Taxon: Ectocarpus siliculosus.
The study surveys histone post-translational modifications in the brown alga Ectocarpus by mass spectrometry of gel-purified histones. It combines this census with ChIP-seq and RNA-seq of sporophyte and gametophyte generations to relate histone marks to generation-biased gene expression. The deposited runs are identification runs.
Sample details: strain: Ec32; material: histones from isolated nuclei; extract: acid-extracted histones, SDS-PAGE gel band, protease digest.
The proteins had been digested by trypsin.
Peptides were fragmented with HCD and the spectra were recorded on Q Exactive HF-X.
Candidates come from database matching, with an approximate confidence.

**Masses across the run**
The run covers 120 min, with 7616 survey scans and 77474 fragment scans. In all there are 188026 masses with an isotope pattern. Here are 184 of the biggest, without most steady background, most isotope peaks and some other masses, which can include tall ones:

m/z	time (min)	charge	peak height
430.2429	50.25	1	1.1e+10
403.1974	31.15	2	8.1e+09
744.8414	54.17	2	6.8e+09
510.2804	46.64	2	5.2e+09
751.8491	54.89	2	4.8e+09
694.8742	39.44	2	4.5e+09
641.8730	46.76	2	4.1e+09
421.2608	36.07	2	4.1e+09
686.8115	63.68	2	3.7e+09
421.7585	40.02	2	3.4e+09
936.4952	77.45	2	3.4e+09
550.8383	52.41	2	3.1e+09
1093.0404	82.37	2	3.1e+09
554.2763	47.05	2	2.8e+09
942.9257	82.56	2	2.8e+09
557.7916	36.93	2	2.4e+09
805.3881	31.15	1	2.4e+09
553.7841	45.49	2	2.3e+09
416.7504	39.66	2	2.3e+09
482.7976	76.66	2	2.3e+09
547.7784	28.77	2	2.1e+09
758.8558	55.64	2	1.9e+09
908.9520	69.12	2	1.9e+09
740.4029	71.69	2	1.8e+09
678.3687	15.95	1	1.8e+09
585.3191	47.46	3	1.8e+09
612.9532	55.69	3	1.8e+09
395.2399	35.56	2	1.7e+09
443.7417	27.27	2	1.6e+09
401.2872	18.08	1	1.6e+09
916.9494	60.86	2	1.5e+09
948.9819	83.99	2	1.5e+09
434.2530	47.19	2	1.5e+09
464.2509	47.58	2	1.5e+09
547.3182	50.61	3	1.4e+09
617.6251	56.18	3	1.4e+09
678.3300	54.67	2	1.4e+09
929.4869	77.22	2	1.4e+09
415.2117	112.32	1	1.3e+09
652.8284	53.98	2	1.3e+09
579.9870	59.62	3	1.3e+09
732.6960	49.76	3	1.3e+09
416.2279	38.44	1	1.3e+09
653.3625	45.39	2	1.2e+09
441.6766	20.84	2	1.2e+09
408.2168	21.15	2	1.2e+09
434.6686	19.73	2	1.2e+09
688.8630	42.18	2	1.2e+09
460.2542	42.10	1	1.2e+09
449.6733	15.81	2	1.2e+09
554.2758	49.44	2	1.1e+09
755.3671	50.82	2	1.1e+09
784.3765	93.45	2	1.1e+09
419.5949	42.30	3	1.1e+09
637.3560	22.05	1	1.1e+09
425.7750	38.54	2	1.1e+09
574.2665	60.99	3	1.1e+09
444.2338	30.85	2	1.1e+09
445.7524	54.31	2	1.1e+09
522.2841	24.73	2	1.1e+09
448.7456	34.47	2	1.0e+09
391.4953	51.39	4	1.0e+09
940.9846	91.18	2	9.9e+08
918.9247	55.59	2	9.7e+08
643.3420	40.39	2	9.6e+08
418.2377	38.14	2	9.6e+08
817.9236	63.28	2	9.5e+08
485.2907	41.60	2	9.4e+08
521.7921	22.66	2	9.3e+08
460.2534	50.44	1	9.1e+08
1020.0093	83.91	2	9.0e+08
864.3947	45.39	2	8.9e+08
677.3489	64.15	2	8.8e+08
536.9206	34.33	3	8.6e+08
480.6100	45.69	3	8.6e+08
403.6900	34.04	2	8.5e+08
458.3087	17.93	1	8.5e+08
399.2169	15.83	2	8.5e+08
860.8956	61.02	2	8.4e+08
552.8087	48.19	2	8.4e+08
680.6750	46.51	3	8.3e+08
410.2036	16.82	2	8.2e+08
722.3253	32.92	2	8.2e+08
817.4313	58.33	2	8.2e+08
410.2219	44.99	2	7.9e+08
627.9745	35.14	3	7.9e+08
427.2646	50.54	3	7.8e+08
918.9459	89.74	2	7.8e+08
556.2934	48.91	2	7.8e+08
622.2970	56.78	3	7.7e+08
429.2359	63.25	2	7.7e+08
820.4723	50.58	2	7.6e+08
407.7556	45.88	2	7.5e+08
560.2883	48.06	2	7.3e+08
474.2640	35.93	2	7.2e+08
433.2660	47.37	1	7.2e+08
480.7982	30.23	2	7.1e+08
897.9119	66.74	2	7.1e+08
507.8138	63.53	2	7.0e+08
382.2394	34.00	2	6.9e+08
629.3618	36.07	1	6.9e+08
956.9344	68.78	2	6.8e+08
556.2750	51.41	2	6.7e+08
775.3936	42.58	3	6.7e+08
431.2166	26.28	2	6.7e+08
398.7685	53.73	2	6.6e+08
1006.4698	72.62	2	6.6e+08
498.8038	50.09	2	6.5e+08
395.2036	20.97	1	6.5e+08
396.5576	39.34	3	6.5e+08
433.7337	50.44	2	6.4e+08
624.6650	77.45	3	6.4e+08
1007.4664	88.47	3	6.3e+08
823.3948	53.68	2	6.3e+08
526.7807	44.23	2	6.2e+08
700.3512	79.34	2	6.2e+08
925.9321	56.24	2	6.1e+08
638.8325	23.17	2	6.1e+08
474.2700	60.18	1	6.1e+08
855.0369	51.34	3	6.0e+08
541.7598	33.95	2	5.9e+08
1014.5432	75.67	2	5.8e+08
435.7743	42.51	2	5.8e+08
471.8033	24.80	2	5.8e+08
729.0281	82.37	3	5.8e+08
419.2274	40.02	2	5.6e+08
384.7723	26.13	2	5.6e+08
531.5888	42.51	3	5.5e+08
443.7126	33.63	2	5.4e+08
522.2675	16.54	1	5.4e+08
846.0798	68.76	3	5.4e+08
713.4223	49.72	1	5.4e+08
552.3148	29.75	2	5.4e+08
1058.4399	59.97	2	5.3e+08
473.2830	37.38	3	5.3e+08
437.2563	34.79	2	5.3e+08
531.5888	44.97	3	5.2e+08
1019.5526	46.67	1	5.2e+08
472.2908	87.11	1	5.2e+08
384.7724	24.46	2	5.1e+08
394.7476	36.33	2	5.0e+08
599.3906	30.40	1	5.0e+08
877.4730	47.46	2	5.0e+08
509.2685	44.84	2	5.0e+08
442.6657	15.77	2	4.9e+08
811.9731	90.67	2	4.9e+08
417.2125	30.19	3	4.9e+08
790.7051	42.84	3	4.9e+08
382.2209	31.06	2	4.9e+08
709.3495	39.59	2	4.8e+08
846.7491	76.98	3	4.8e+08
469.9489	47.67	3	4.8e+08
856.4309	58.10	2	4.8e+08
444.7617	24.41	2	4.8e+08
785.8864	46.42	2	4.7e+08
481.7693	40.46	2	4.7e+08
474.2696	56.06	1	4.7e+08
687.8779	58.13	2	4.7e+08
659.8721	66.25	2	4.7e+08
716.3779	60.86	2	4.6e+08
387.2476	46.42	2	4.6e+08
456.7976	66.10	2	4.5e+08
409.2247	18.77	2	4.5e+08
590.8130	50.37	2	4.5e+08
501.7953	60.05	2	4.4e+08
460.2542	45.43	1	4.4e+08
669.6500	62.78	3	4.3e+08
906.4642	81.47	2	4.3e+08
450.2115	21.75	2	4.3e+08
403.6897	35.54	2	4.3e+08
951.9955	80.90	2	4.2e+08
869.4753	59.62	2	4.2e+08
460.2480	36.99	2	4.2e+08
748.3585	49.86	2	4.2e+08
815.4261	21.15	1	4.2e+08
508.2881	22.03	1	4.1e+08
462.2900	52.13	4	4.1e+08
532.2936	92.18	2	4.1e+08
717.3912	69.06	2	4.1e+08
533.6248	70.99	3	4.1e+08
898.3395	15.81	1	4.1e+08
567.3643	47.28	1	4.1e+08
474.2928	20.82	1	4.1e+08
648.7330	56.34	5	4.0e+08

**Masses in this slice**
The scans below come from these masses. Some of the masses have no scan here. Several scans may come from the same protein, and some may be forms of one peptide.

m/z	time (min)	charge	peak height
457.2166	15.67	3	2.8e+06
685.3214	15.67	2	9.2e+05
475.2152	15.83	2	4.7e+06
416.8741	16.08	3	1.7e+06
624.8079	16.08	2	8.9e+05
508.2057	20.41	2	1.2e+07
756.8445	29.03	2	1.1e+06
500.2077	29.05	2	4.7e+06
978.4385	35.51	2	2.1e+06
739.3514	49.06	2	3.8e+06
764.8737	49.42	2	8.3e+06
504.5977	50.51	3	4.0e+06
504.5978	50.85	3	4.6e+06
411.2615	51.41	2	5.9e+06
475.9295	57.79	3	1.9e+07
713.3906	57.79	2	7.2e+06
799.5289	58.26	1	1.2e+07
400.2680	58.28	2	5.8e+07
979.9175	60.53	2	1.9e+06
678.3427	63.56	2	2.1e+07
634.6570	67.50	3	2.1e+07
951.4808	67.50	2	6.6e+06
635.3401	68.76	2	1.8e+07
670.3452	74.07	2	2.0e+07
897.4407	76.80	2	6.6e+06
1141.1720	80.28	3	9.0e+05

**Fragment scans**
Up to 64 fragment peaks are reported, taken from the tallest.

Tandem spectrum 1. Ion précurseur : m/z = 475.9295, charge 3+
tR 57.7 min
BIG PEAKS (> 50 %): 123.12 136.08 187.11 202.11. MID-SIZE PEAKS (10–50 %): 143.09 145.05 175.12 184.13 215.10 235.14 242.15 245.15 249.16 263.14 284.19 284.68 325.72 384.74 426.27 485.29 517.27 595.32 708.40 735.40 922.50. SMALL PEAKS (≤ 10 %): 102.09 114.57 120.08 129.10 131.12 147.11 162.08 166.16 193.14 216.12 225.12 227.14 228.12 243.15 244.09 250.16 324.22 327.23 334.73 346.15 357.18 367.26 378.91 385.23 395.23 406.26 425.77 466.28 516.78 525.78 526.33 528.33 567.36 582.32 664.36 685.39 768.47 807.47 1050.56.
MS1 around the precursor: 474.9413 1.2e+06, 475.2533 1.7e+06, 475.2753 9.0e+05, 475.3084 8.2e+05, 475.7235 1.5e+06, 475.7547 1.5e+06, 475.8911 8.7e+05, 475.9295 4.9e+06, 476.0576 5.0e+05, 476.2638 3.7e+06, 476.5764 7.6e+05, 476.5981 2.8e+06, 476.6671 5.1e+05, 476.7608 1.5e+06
Peptide call: VYLQDVLEYKR [0.99]
Identified fragments: 175.12 y1, 466.28 y3, 595.32 y4, 708.40 y5, 807.47 y6, 922.50 y7, 1050.56 y8, 525.78 y8(2+), 582.32 y9(2+), 263.14 b2, 516.78 y8-18(2+), 517.27 y8-17(2+), 235.14 a2, 357.18 int. LQD, 136.08 imm Y

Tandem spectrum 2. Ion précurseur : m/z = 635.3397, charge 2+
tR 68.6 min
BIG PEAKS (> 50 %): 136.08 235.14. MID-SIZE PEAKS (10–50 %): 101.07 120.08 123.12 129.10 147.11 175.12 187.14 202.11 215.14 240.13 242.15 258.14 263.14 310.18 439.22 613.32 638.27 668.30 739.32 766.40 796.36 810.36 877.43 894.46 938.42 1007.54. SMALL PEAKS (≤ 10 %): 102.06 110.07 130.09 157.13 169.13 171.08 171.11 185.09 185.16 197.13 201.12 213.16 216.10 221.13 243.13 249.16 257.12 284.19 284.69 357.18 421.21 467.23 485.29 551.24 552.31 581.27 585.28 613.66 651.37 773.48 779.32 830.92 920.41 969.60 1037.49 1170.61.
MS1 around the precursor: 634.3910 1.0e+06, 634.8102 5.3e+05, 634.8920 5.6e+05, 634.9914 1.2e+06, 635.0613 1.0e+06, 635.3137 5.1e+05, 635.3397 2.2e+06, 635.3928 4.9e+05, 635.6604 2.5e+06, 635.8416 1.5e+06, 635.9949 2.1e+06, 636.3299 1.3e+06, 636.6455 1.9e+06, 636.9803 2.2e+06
Against scan 1, this peptide measures about 156.10 Da lighter. The peaks in common include scan 1's b2. Moved by the same mass: scan 1's y3 to 310.18 (y2 here), y4 to 439.22 (y3 here), y6 to 651.37 (y5 here), y7 to 766.40 (y6 here), y8 to 894.46 (y7 here).
Peptide call: VYLQDVLEYK [0.99]
Identified fragments: 147.11 y1, 310.18 y2, 439.22 y3, 651.37 y5, 766.40 y6, 894.46 y7, 1007.54 y8, 1170.61 y9, 263.14 b2, 129.10 y1-18, 130.09 y1-17, 421.21 y3-18, 877.43 y7-17, 235.14 a2, 185.16 int. VL-28, 213.16 int. VL, 242.15 int. LQ, 243.13 int. LE, 357.18 int. LQD, 101.07 imm Q, 102.06 imm E, 136.08 imm Y
Looks chimeric with: LTFTEKDGIDYAATTIQSNYER/4 at m/z 634.81, with 175.12 y1, 215.14 b2, 467.23 y3, 581.27 y4, 668.30 y5, 796.36 y6

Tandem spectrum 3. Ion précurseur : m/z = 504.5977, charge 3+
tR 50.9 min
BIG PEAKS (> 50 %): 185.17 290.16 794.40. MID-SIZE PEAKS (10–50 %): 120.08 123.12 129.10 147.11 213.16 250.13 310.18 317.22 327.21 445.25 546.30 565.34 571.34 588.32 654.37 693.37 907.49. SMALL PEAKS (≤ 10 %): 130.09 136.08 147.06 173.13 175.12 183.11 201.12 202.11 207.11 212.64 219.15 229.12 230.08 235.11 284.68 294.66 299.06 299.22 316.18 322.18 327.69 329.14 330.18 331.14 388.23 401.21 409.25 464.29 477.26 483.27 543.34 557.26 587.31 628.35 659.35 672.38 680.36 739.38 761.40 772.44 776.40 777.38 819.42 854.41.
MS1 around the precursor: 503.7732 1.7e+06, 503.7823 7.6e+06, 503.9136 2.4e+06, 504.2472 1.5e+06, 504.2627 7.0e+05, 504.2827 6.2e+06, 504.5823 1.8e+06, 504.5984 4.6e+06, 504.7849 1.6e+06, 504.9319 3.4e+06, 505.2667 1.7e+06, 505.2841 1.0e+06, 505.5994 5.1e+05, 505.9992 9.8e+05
Peptide call: RAVPFTM(ox)FTGGVGR [0.99]
Identified fragments: 175.12 y1, 388.23 y4, 445.25 y5, 546.30 y6, 693.37 y7, 327.21 b3, 212.64 b4(2+), 571.34 b5, 672.38 b6, 819.42 b7, 776.40 y8-64, 654.37 b6-18, 327.69 b6-18(2+), 401.21 b7-18(2+), 299.22 a3, 543.34 a5, 483.27 precursor-64(3+), 120.08 imm F
Looks chimeric with: VINDTFGLK/2 at m/z 503.78, with 147.11 y1, 213.16 b2, 317.22 y3, 464.29 y4, 565.34 y5, 680.36 y6, 794.40 y7, 907.49 y8

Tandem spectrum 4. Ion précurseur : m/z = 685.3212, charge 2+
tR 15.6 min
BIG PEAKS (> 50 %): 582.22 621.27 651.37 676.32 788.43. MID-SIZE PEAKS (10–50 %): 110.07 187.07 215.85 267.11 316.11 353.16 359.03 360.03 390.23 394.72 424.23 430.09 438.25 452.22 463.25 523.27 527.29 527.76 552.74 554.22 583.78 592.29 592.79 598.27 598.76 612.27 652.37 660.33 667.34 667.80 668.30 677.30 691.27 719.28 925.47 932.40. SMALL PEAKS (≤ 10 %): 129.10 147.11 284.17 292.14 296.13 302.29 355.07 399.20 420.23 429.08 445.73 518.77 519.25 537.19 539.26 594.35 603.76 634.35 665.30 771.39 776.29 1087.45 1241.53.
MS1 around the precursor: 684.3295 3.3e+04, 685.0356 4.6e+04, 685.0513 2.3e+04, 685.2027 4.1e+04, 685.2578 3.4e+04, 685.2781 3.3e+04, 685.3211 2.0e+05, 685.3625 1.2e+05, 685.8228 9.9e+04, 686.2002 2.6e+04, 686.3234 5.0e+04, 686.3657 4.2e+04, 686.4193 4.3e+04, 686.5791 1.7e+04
Peptide call: GEEEHHGRPGHK [0.99]
Identified fragments: 147.11 y1, 284.17 y2, 438.25 y4, 594.35 y5, 651.37 y6, 788.43 y7, 394.72 y7(2+), 925.47 y8, 463.25 y8(2+), 527.76 y9(2+), 592.29 y10(2+), 187.07 b2, 316.11 b3, 582.22 b5, 719.28 b6, 776.29 b7, 932.40 b8, 612.27 b11(2+), 129.10 y1-18, 420.23 y4-18, 634.35 y6-17, 771.39 y7-17, 518.77 y9-18(2+), 519.25 y9-17(2+), 583.78 y10-17(2+), 603.76 b11-17(2+), 554.22 a5, 676.32 precursor-18(2+), 267.11 int. EH, 292.14 int. PGH, 110.07 imm H

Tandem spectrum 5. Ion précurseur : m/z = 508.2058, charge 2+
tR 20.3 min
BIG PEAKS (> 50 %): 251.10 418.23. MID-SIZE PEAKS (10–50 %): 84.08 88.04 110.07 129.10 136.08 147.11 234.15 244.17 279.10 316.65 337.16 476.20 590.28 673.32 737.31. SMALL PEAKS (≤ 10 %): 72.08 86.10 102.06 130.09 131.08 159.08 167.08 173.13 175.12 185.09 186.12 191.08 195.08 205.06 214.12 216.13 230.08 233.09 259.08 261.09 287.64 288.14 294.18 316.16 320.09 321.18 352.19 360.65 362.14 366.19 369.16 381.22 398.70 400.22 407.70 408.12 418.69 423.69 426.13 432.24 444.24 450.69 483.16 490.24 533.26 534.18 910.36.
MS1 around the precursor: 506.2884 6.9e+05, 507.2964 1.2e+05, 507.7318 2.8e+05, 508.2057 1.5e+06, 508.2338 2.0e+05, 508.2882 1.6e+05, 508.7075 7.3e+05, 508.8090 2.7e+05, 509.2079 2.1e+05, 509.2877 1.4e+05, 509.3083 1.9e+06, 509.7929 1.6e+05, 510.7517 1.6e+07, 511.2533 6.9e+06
Peptide call: DYM(ox)GDPSSK [0.99]
Identified fragments: 147.11 y1, 234.15 y2, 321.18 y3, 418.23 y4, 533.26 y5, 590.28 y6, 737.31 y7, 369.16 y7(2+), 450.69 y8(2+), 279.10 b2, 426.13 b3, 483.16 b4, 129.10 y1-18, 130.09 y1-17, 216.13 y2-18, 400.22 y4-18, 673.32 y7-64, 337.16 y7-64(2+), 360.65 y7-17(2+), 418.69 y8-64(2+), 261.09 b2-18, 362.14 b3-64, 408.12 b3-18, 534.18 b5-64, 88.04 a1, 251.10 a2, 476.20 precursor-64(2+), 167.08 int. PS-18, 185.09 int. PS, 205.06 int. M(ox)G, 320.09 int. M(ox)GD, 84.08 imm K-17, 136.08 imm Y

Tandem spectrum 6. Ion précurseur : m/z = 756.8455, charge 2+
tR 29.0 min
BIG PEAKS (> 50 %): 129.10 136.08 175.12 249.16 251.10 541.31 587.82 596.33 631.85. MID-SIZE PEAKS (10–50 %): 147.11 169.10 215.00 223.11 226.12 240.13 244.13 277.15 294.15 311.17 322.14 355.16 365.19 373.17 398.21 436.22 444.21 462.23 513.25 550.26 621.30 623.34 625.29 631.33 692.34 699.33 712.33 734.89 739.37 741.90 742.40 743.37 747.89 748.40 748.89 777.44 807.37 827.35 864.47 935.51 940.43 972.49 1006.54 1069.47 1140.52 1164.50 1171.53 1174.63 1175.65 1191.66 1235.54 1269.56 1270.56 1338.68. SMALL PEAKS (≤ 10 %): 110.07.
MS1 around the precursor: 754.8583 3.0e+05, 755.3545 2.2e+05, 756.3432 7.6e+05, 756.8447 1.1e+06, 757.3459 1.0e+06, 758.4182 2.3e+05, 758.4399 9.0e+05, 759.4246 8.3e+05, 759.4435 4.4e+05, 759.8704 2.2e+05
Peptide call: DKEAELDSYGGGSGK [0.99]
Identified fragments: 147.11 y1, 462.23 y6, 625.29 y7, 712.33 y8, 827.35 y9, 940.43 y10, 1069.47 y11, 1140.52 y12, 1269.56 y13, 699.33 y14(2+), 244.13 b2, 373.17 b3, 444.21 b4, 129.10 y1-18, 226.12 b2-18, 355.16 b3-18, 136.08 imm Y, 1270.56 y13 iso1

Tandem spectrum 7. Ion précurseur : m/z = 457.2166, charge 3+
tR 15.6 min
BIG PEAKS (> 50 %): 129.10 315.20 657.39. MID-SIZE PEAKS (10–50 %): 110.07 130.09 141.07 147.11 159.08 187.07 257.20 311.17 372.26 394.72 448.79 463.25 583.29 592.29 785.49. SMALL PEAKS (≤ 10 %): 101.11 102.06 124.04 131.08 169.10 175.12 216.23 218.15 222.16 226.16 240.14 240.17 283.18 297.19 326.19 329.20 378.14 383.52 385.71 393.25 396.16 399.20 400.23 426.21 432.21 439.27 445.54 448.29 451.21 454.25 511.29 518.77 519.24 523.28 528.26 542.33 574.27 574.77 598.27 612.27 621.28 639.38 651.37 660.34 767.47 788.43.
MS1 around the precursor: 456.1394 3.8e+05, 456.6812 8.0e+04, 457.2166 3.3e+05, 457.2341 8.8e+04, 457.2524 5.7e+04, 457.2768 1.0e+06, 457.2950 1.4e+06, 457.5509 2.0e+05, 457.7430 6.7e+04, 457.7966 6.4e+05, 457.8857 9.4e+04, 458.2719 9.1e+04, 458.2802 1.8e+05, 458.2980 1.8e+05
Same neutral mass as scan 4, at another charge and at about the same time. The peaks in common include that scan's b2, b11(2+), y1, y6, y7, y7(2+), y8(2+) and y10(2+).
Peptide call: GEEEHHGRPGHK [0.90]
Identified fragments: 147.11 y1, 651.37 y6, 326.19 y6(2+), 788.43 y7, 394.72 y7(2+), 463.25 y8(2+), 592.29 y10(2+), 187.07 b2, 612.27 b11(2+), 129.10 y1-18, 130.09 y1-17, 518.77 y9-18(2+), 583.29 y10-18(2+), 159.08 a2, 451.21 precursor-18(3+), 378.14 int. EEH-18, 396.16 int. EEH, 101.11 imm K, 102.06 imm E, 110.07 imm H

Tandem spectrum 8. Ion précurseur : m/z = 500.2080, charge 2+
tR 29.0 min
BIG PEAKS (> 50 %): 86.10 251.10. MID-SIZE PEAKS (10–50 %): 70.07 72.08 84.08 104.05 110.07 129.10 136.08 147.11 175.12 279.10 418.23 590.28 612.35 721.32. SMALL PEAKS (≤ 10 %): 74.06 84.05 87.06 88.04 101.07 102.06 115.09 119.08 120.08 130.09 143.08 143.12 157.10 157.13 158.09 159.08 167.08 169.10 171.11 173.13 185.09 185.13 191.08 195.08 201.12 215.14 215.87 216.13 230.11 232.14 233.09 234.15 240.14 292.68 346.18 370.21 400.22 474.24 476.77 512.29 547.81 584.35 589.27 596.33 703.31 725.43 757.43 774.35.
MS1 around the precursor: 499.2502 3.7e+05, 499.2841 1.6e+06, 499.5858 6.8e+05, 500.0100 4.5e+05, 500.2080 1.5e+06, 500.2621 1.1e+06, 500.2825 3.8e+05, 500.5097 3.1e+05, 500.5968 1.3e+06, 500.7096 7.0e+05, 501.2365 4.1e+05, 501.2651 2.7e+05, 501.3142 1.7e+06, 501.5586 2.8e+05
Compared with scan 5, this peptide measures about 16.00 Da lighter. The peaks in common include scan 5's b2, y1, y2, y4 and y6. Shifted by that mass: scan 5's y7 to 721.32.
Peptide call: DYMGDPSSK [0.99]
Identified fragments: 147.11 y1, 234.15 y2, 418.23 y4, 590.28 y6, 721.32 y7, 279.10 b2, 129.10 y1-18, 130.09 y1-17, 216.13 y2-18, 400.22 y4-18, 703.31 y7-18, 88.04 a1, 251.10 a2, 157.10 int. PS-28, 167.08 int. PS-18, 185.09 int. PS, 70.07 imm P, 84.08 imm K-17, 104.05 imm M, 136.08 imm Y
Looks chimeric with: GGRVEIIANDQGNR/3 at m/z 500.26, with 175.12 y1, 346.18 y3, 474.24 y4, 589.27 y5, 612.35 b6, 725.43 b7, 774.35 y7

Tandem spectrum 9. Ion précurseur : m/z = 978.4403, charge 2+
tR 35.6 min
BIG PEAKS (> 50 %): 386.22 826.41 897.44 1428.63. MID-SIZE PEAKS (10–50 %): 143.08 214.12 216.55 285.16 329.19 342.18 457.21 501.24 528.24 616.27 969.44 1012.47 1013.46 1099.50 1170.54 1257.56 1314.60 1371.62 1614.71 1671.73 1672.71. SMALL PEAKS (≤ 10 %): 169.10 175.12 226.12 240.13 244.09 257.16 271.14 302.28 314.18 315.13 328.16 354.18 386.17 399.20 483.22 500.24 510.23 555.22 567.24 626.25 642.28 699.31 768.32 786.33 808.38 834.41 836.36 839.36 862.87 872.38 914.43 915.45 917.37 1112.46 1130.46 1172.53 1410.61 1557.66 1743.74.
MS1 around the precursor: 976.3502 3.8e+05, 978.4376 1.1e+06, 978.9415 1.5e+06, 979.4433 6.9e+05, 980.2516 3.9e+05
Peptide call: AAAAGGEGGGSASDAPIDDGPGR [0.99]
Identified fragments: 175.12 y1, 329.19 y3, 386.22 y4, 501.24 y5, 616.27 y6, 826.41 y8, 897.44 y9, 1012.47 y10, 1099.50 y11, 1170.54 y12, 1257.56 y13, 1314.60 y14, 1371.62 y15, 1428.63 y16, 1557.66 y17, 1614.71 y18, 1671.73 y19, 836.36 y19(2+), 143.08 b2, 214.12 b3, 285.16 b4, 342.18 b5, 399.20 b6, 528.24 b7, 642.28 b9, 699.31 b10, 786.33 b11, 1130.46 b15, 1410.61 y16-18, 862.87 y20-18(2+), 510.23 b7-18, 567.24 b8-18, 768.32 b11-18, 839.36 b12-18, 1112.46 b15-18, 257.16 a4, 314.18 a5, 500.24 a7, 969.44 precursor-18(2+), 169.10 int. AP, 244.09 int. GGE, 271.14 int. AAAG, 315.13 int. AGGE

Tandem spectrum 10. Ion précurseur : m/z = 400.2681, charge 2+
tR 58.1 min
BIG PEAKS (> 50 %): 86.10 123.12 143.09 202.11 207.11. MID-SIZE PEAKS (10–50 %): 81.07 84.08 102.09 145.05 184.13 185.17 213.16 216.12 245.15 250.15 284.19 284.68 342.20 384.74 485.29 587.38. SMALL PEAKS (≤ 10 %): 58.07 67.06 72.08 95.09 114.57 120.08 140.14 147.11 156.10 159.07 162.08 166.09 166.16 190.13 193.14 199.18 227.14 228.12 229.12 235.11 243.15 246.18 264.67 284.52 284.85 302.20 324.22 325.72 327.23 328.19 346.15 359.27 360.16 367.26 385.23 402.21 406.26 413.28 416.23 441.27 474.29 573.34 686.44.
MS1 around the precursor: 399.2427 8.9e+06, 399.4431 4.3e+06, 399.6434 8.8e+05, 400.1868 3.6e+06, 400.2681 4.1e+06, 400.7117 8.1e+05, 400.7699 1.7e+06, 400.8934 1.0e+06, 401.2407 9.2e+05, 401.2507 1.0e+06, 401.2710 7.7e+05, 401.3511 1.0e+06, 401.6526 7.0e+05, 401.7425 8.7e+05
Peptide call: IVLDLVK [0.99]
Identified fragments: 147.11 y1, 246.18 y2, 359.27 y3, 474.29 y4, 587.38 y5, 686.44 y6, 213.16 b2, 441.27 b4, 185.17 a2, 413.28 a4, 72.08 imm V, 84.08 imm K-17, 86.10 imm L/I

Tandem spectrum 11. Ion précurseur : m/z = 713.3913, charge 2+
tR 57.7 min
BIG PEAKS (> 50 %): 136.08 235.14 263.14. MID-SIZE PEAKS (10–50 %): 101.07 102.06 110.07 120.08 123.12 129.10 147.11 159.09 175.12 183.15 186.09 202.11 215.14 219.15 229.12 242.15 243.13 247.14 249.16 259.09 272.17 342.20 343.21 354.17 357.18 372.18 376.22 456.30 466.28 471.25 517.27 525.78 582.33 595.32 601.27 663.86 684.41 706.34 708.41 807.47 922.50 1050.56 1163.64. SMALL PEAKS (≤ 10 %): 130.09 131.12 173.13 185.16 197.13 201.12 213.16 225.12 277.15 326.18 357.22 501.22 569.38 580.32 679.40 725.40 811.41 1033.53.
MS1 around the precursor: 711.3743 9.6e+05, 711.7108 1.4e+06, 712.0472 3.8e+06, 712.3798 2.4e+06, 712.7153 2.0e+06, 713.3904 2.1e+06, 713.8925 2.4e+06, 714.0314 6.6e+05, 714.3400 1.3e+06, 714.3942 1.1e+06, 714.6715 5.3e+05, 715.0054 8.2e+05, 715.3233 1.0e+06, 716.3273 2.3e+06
The same neutral mass as scan 1, at another charge and at about the same time. Recurring here: that scan's y3, y4, y5, y6, y7, y8, y8(2+) and y9(2+).
Peptide call: VYLQDVLEYKR [0.99]
Identified fragments: 175.12 y1, 466.28 y3, 595.32 y4, 708.41 y5, 807.47 y6, 922.50 y7, 1050.56 y8, 525.78 y8(2+), 1163.64 y9, 582.33 y9(2+), 663.86 y10(2+), 263.14 b2, 376.22 b3, 1033.53 y8-17, 517.27 y8-17(2+), 235.14 a2, 185.16 int. VL-28, 213.16 int. VL, 215.14 int. LE-28, 225.12 int. LE-18, 242.15 int. LQ, 243.13 int. LE, 249.16 int. YL-28, 277.15 int. YL, 342.20 int. VLE, 357.18 int. LQD, 101.07 imm Q, 102.06 imm E, 136.08 imm Y

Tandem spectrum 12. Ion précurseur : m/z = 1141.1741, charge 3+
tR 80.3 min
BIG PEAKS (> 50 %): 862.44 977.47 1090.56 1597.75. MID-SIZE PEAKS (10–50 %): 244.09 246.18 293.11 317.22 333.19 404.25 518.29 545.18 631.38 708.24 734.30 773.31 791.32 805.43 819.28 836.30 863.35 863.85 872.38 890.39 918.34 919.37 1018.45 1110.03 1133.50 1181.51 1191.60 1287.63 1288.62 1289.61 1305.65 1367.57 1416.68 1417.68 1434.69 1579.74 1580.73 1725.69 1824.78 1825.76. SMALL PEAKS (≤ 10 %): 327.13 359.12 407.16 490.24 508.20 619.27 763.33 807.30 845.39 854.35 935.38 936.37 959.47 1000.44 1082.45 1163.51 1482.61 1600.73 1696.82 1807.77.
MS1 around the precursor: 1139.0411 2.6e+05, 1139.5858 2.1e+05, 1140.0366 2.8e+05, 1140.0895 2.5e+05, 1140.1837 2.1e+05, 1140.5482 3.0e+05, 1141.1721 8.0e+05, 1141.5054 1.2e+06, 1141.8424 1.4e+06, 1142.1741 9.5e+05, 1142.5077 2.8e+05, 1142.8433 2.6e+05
Peptide call: VGGFEEDGVQYGEDNEVYENTLDGC(pam)LNSAVK [0.90]
Identified fragments: 246.18 y2, 317.22 y3, 404.25 y4, 518.29 y5, 631.38 y6, 805.43 y7, 862.44 y8, 977.47 y9, 1090.56 y10, 1191.60 y11, 1305.65 y12, 1434.69 y13, 1597.75 y14, 1696.82 y15, 619.27 b6, 734.30 b7, 791.32 b8, 890.39 b9, 1018.45 b10, 1181.51 b11, 1367.57 b13, 1482.61 b14, 1725.69 b16, 959.47 y9-18, 1287.63 y12-18, 1288.62 y12-17, 1416.68 y13-18, 1417.68 y13-17, 1579.74 y14-18, 1580.73 y14-17, 773.31 b8-18, 872.38 b9-18, 1000.44 b10-18, 1163.51 b11-18, 763.33 a8, 244.09 int. NE, 293.11 int. YE, 359.12 int. EDN, 407.16 int. YEN, 508.20 int. YENT

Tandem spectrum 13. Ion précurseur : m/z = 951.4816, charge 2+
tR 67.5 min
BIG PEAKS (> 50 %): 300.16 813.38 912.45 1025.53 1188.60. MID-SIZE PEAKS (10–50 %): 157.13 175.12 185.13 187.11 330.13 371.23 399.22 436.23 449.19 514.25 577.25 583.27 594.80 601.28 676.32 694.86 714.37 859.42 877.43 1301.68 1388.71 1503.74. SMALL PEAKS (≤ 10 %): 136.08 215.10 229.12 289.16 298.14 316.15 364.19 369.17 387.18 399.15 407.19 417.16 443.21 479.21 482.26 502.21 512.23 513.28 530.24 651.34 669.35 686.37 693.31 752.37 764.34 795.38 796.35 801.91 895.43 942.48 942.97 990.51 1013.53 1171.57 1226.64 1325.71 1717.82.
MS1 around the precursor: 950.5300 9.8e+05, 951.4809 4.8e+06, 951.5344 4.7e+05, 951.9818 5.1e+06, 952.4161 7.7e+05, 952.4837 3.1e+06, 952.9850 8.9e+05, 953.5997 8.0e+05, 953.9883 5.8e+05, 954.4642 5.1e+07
Peptide call: ALDVDSLYIVHVQC(cam)NR [0.99]
Identified fragments: 175.12 y1, 289.16 y2, 449.19 y3, 577.25 y4, 676.32 y5, 813.38 y6, 912.45 y7, 1025.53 y8, 1188.60 y9, 594.80 y9(2+), 1301.68 y10, 651.34 y10(2+), 1388.71 y11, 694.86 y11(2+), 1503.74 y12, 752.37 y12(2+), 801.91 y13(2+), 1717.82 y14, 859.42 y14(2+), 185.13 b2, 300.16 b3, 399.22 b4, 514.25 b5, 601.28 b6, 714.37 b7, 877.43 b8, 990.51 b9, 1226.64 b11, 1325.71 b12, 796.35 y6-17, 895.43 y7-17, 1171.57 y9-17, 583.27 b6-18, 157.13 a2, 371.23 a4, 686.37 a7, 942.48 precursor-18(2+), 942.97 precursor-17(2+), 187.11 int. DV-28, 215.10 int. DV, 229.12 int. LD, 298.14 int. DSL-18, 316.15 int. DSL, 330.13 int. DVD, 364.19 int. SLY, 417.16 int. DVDS, 443.21 int. LDVD, 479.21 int. DSLY, 502.21 int. VQC(cam)N, 136.08 imm Y

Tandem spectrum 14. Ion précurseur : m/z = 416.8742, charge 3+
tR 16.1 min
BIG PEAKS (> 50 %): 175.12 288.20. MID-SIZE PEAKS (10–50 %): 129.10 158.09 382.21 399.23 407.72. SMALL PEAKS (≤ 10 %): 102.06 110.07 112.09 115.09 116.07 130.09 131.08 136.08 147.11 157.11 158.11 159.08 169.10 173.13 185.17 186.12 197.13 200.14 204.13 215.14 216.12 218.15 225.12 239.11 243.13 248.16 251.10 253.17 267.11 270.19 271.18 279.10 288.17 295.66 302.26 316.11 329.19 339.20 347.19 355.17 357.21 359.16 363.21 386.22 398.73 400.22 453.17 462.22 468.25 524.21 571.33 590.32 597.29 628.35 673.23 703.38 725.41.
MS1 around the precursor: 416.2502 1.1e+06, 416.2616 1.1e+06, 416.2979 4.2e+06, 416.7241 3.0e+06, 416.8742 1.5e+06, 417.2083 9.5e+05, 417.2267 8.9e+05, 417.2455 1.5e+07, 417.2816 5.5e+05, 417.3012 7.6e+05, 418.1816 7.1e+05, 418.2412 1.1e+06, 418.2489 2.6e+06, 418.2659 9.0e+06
Peptide call: HEGEAPGGKGPGR [0.99]
Identified fragments: 175.12 y1, 329.19 y3, 386.22 y4, 571.33 y6, 628.35 y7, 725.41 y8, 363.21 y8(2+), 398.73 y9(2+), 267.11 b2, 453.17 b4, 524.21 b5, 157.11 y1-18, 158.09 y1-17, 239.11 a2, 316.11 int. EGE, 102.06 imm E, 110.07 imm H, 112.09 imm R-17

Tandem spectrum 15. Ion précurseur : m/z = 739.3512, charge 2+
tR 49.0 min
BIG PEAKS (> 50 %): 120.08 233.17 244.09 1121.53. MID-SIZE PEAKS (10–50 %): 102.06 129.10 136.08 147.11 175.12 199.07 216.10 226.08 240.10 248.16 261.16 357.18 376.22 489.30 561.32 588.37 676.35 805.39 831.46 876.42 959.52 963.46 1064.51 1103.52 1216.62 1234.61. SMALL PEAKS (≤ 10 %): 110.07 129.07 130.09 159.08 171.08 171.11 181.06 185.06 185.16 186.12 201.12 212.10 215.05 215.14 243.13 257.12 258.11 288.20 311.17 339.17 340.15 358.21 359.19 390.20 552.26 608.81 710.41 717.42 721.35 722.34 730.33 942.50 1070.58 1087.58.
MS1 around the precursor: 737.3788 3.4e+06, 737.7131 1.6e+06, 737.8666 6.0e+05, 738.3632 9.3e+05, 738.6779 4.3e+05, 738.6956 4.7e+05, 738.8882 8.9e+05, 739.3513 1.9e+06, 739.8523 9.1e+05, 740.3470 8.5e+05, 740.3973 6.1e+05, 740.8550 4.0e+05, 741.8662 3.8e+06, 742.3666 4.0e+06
Peptide call: NELGTSAEDC(pam)VLR [0.75]
Identified fragments: 175.12 y1, 288.20 y2, 561.32 y4, 676.35 y5, 805.39 y6, 876.42 y7, 963.46 y8, 1064.51 y9, 1121.53 y10, 1234.61 y11, 244.09 b2, 357.18 b3, 1103.52 y10-18, 552.26 y10-18(2+), 608.81 y11-18(2+), 226.08 b2-18, 339.17 b3-18, 340.15 b3-17, 216.10 a2, 159.08 int. GT, 171.11 int. LG, 215.14 int. EL-28, 243.13 int. EL, 359.19 int. LGTS, 102.06 imm E

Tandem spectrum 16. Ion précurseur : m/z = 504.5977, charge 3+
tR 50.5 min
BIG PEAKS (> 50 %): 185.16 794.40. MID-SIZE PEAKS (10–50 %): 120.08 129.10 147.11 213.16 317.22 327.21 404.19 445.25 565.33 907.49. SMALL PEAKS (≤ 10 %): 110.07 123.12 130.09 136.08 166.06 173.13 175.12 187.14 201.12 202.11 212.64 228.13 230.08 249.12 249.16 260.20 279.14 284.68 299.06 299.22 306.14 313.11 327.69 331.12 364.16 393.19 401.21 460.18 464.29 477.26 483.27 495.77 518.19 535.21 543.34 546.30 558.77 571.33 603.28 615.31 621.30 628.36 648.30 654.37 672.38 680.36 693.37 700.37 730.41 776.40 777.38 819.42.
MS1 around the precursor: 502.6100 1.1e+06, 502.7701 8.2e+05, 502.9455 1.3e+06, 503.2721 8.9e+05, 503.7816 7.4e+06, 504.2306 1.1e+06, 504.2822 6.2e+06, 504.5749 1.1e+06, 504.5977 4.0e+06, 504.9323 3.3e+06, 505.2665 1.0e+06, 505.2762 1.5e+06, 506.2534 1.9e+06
Same precursor as scan 3 and at about the same time. Recurring here: scan 3's b4(2+), b5, b6, b7, y1, y5, y6 and y7.
Peptide call: RAVPFTM(ox)FTGGVGR [0.99]
Identified fragments: 175.12 y1, 445.25 y5, 546.30 y6, 693.37 y7, 327.21 b3, 212.64 b4(2+), 571.33 b5, 672.38 b6, 819.42 b7, 654.37 b6-18, 327.69 b6-18(2+), 401.21 b7-18(2+), 299.22 a3, 543.34 a5, 483.27 precursor-64(3+), 120.08 imm F
Looks chimeric with: VINDTFGLK/2 at m/z 503.78, with 147.11 y1, 213.16 b2, 260.20 y2, 317.22 y3, 464.29 y4, 565.33 y5, 680.36 y6, 794.40 y7, 907.49 y8

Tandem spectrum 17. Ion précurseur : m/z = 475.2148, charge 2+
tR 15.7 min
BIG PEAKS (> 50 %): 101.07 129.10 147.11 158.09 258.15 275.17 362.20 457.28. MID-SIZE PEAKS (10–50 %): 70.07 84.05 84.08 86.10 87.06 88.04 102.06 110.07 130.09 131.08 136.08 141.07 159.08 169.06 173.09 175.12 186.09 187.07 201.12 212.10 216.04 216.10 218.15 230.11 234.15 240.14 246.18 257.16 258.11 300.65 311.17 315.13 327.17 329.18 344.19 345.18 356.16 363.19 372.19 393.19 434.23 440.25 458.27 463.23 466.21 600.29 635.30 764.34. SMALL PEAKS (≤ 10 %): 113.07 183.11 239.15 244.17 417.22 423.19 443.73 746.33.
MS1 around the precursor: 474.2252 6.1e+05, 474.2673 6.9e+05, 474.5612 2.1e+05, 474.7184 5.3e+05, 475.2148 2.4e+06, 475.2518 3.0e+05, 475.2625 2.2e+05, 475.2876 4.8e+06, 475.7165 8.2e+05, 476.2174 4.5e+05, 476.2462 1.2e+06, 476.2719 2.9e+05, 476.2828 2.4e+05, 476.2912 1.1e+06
Peptide call: NAESNAESK [0.99]
Identified fragments: 147.11 y1, 234.15 y2, 363.19 y3, 434.23 y4, 635.30 y6, 764.34 y7, 186.09 b2, 315.13 b3, 129.10 y1-18, 130.09 y1-17, 345.18 y3-18, 746.33 y7-18, 169.06 b2-17, 87.06 a1, 158.09 a2, 466.21 precursor-18(2+), 84.05 imm E-18, 84.08 imm K-17, 102.06 imm E

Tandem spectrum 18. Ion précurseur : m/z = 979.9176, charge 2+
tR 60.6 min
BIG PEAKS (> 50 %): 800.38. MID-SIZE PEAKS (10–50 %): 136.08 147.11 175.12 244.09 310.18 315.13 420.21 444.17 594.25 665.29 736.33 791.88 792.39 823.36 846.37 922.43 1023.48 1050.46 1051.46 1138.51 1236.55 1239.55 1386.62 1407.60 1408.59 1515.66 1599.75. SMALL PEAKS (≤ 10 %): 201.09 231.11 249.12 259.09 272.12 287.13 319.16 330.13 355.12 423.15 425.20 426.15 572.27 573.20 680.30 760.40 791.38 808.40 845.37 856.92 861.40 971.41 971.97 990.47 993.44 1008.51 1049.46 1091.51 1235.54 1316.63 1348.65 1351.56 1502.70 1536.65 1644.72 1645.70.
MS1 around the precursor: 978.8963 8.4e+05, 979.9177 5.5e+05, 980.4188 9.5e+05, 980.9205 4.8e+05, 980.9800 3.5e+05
Peptide call: GDAAEEFTDTVSAAC(pam)TGDK [0.90]
Identified fragments: 147.11 y1, 319.16 y3, 420.21 y4, 594.25 y5, 665.29 y6, 736.33 y7, 823.36 y8, 922.43 y9, 1023.48 y10, 1138.51 y11, 1239.55 y12, 1386.62 y13, 1515.66 y14, 244.09 b3, 315.13 b4, 444.17 b5, 287.13 a4, 971.41 precursor-17(2+), 272.12 int. AAE, 330.13 int. AEE

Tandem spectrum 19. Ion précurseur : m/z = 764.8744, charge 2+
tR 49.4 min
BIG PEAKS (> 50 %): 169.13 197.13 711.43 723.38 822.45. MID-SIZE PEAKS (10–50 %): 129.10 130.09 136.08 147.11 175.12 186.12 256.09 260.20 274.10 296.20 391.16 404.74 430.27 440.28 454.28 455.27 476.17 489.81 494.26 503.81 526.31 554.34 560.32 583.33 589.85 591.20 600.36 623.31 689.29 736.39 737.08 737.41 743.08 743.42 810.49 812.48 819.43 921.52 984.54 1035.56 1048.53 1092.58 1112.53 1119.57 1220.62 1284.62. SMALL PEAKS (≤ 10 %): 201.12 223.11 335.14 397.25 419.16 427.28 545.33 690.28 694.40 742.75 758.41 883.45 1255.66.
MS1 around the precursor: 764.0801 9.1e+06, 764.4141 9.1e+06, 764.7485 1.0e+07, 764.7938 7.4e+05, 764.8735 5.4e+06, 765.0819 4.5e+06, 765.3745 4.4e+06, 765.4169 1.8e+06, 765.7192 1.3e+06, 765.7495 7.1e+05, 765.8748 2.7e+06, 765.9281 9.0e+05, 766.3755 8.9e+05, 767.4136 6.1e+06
Peptide call: EGSYGNVVYGNTIR [0.99]
Identified fragments: 175.12 y1, 560.32 y5, 723.38 y6, 822.45 y7, 921.52 y8, 1035.56 y9, 1092.58 y10, 274.10 b3, 256.09 b3-18, 419.16 b4-18, 476.17 b5-18, 591.20 b6-17, 689.29 b7-18, 335.14 int. YGN, 136.08 imm Y
Looks chimeric with: RANIAGKPVVTATQM(ox)LESM(ox)IK/3 at m/z 764.08, with 147.11 y1, 260.20 y2, 455.27 b4, 494.26 y4, 526.31 b5, 583.33 b6, 623.31 y5, 711.43 b7, 736.39 y6, 1112.53 y9, 1284.62 y11

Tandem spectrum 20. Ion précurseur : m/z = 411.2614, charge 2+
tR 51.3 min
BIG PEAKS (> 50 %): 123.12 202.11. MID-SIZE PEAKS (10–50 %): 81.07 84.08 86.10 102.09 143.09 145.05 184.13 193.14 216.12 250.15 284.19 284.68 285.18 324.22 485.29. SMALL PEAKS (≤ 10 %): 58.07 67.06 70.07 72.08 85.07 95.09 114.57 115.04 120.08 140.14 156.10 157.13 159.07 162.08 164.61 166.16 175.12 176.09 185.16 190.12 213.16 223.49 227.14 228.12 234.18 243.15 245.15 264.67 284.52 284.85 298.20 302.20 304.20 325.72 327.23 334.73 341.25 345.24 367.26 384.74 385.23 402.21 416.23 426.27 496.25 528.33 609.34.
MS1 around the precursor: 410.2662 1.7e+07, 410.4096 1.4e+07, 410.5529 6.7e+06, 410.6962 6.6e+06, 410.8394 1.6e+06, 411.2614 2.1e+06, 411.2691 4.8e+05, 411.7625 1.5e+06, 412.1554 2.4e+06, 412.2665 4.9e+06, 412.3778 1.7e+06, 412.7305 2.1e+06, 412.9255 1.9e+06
Peptide call: no reliable match

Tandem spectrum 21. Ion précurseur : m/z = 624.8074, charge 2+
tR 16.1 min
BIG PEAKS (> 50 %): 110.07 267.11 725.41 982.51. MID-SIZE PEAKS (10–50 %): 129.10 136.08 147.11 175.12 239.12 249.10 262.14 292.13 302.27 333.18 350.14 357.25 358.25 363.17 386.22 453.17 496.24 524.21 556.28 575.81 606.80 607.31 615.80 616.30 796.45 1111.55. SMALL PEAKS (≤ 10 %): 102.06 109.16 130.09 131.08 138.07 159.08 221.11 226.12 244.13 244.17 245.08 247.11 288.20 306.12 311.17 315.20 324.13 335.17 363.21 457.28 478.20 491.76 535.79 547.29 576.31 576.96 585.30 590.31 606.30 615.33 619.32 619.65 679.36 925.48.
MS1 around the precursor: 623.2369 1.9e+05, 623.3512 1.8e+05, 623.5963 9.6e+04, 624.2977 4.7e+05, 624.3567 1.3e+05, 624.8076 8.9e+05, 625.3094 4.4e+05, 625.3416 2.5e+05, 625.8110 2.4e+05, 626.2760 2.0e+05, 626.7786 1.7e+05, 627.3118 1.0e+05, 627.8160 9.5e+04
The same neutral mass as scan 14, at another charge and at about the same time. The peaks in common include that scan's b2, b4, b5, y1, y4, y8 and y8(2+).
Peptide call: HEGEAPGGKGPGR [0.99]
Identified fragments: 175.12 y1, 386.22 y4, 725.41 y8, 363.21 y8(2+), 796.45 y9, 925.48 y10, 982.51 y11, 491.76 y11(2+), 1111.55 y12, 556.28 y12(2+), 267.11 b2, 324.13 b3, 453.17 b4, 524.21 b5, 249.10 b2-18, 306.12 b3-18, 239.12 a2, 615.80 precursor-18(2+), 616.30 precursor-17(2+), 226.12 int. APG, 102.06 imm E, 110.07 imm H

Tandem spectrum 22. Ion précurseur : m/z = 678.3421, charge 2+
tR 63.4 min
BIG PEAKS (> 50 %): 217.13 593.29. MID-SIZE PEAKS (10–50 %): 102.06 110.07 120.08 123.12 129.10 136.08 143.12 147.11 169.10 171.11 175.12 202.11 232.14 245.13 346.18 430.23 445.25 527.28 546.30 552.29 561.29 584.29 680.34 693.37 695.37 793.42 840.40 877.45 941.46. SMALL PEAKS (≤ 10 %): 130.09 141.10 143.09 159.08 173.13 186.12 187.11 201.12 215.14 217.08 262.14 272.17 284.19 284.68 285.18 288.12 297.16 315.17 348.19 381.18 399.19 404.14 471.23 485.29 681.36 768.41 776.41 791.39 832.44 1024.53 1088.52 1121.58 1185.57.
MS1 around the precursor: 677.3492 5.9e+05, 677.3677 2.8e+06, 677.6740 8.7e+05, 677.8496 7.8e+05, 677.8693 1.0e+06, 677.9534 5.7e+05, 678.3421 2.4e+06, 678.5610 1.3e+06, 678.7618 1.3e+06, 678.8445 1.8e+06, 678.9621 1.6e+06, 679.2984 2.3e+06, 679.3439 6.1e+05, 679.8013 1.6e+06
Against scan 3, this peptide measures about 156.10 Da lighter. The peaks in common include that scan's y1, y5, y6 and y7. Shifted by that mass: that scan's b3 to 171.11 (b2 here).
Peptide call: AVPFTM(ox)FTGGVGR [0.99]
Identified fragments: 175.12 y1, 232.14 y2, 445.25 y5, 546.30 y6, 693.37 y7, 840.40 y8, 941.46 y9, 471.23 y9(2+), 1088.52 y10, 1185.57 y11, 593.29 y11(2+), 171.11 b2, 776.41 y8-64, 877.45 y9-64, 1024.53 y10-64, 1121.58 y11-64, 561.29 y11-64(2+), 584.29 y11-18(2+), 143.12 a2, 315.17 int. TGGV, 346.18 int. PFT, 120.08 imm F

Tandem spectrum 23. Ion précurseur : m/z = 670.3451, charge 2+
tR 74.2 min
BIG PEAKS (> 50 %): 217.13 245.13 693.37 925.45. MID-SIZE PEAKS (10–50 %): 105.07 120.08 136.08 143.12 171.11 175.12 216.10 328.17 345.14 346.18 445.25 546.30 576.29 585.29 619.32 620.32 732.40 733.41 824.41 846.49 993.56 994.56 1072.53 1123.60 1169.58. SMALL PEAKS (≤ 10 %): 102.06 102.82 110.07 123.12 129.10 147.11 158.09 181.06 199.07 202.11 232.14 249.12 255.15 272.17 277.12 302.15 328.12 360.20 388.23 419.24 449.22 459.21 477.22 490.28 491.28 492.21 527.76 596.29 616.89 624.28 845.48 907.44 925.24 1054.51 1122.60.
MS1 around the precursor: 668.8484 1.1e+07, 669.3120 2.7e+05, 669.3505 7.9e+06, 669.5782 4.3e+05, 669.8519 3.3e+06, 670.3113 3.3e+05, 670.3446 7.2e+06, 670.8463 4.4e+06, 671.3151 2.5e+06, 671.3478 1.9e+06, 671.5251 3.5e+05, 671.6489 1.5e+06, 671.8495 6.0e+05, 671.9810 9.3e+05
Against scan 22, this peptide measures about 15.99 Da lighter. Recurring here: that scan's b2, y1, y2, y5, y6 and y7. Moved by the same mass, divided by the ion's charge: scan 22's y8 to 824.41, y9 to 925.45, y10 to 1072.53, y11 to 1169.58, y11(2+) to 585.29.
Peptide call: AVPFTMFTGGVGR [0.99]
Identified fragments: 175.12 y1, 232.14 y2, 388.23 y4, 445.25 y5, 546.30 y6, 693.37 y7, 824.41 y8, 925.45 y9, 1072.53 y10, 1169.58 y11, 585.29 y11(2+), 171.11 b2, 158.09 y1-17, 907.44 y9-18, 1054.51 y10-18, 527.76 y10-18(2+), 576.29 y11-18(2+), 143.12 a2, 216.10 int. TGG, 217.13 int. PF-28, 245.13 int. PF, 249.12 int. FT, 328.17 int. PFT-18, 346.18 int. PFT, 477.22 int. PFTM, 624.28 int. PFTMF, 120.08 imm F

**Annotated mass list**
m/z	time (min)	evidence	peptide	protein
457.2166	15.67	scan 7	GEEEHHGRPGHK	Uncharacterized protein (D8LI05)
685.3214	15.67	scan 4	GEEEHHGRPGHK	Uncharacterized protein (D8LI05)
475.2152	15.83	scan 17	NAESNAESK	60S ribosomal protein L17 (D7FU31)
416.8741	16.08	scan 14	HEGEAPGGKGPGR	Uncharacterized protein (D8LI05)
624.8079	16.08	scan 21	HEGEAPGGKGPGR	Uncharacterized protein (D8LI05)
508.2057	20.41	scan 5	DYM(ox)GDPSSK	60S ribosomal protein L17 (D7FU31)
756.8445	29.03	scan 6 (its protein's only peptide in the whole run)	DKEAELDSYGGGSGK	TPM domain-containing protein (D7FIZ7) (rests on one peptide)
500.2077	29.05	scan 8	DYMGDPSSK	60S ribosomal protein L17 (D7FU31)
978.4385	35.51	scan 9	AAAAGGEGGGSASDAPIDDGPGR	Ubiquitin carboxyl-terminal hydrolase (D8LDI4)
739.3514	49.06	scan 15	NELGTSAEDC(pam)VLR (uncertain)	EsV-1-164 (D7FRT2), if the peptide is right
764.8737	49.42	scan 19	EGSYGNVVYGNTIR	EsV-1-164 (D7FRT2)
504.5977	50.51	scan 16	RAVPFTM(ox)FTGGVGR	60S ribosomal protein L17 (D7FU31)
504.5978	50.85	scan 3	RAVPFTM(ox)FTGGVGR	60S ribosomal protein L17 (D7FU31)
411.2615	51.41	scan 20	unknown	-
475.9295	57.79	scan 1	VYLQDVLEYKR	60S ribosomal protein L17 (D7FU31)
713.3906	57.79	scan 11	VYLQDVLEYKR	60S ribosomal protein L17 (D7FU31)
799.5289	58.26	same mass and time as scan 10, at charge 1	IVLDLVK	60S ribosomal protein L17 (D7FU31)
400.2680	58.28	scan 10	IVLDLVK	60S ribosomal protein L17 (D7FU31)
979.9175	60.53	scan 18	GDAAEEFTDTVSAAC(pam)TGDK	EsV-1-164 (D7FRT2)
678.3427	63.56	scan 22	AVPFTM(ox)FTGGVGR	60S ribosomal protein L17 (D7FU31)
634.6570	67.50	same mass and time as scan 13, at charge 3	ALDVDSLYIVHVQC(cam)NR	60S ribosomal protein L17 (D7FU31)
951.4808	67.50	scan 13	ALDVDSLYIVHVQC(cam)NR	60S ribosomal protein L17 (D7FU31)
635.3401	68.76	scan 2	VYLQDVLEYK	60S ribosomal protein L17 (D7FU31)
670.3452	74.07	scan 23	AVPFTMFTGGVGR	60S ribosomal protein L17 (D7FU31)
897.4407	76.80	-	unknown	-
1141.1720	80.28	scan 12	VGGFEEDGVQYGEDNEVYENTLDGC(pam)LNSAVK	EsV-1-164 (D7FRT2)

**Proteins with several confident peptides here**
- Scans 1, 2, 3, 5, 8, 10, 11, 13, 16, 17, 22 and 23: 8 peptides of 60S ribosomal protein L17 (Esi_0263_0041, D7FU31). These scans cover residues 45-68, 79-87 and 114-145 of its 209 residues.
- Scans 4, 7, 14 and 21: 2 peptides of Uncharacterized protein (Esi_0020_0175, D8LI05). These scans cover residues 20-44 of its 138 residues.
- Scans 12, 18 and 19: 3 peptides of EsV-1-164 (Esi_0219_0019, D7FRT2). These scans cover residues 264-277, 311-341 and 384-402 of its 699 residues. Scan 15 may belong here too.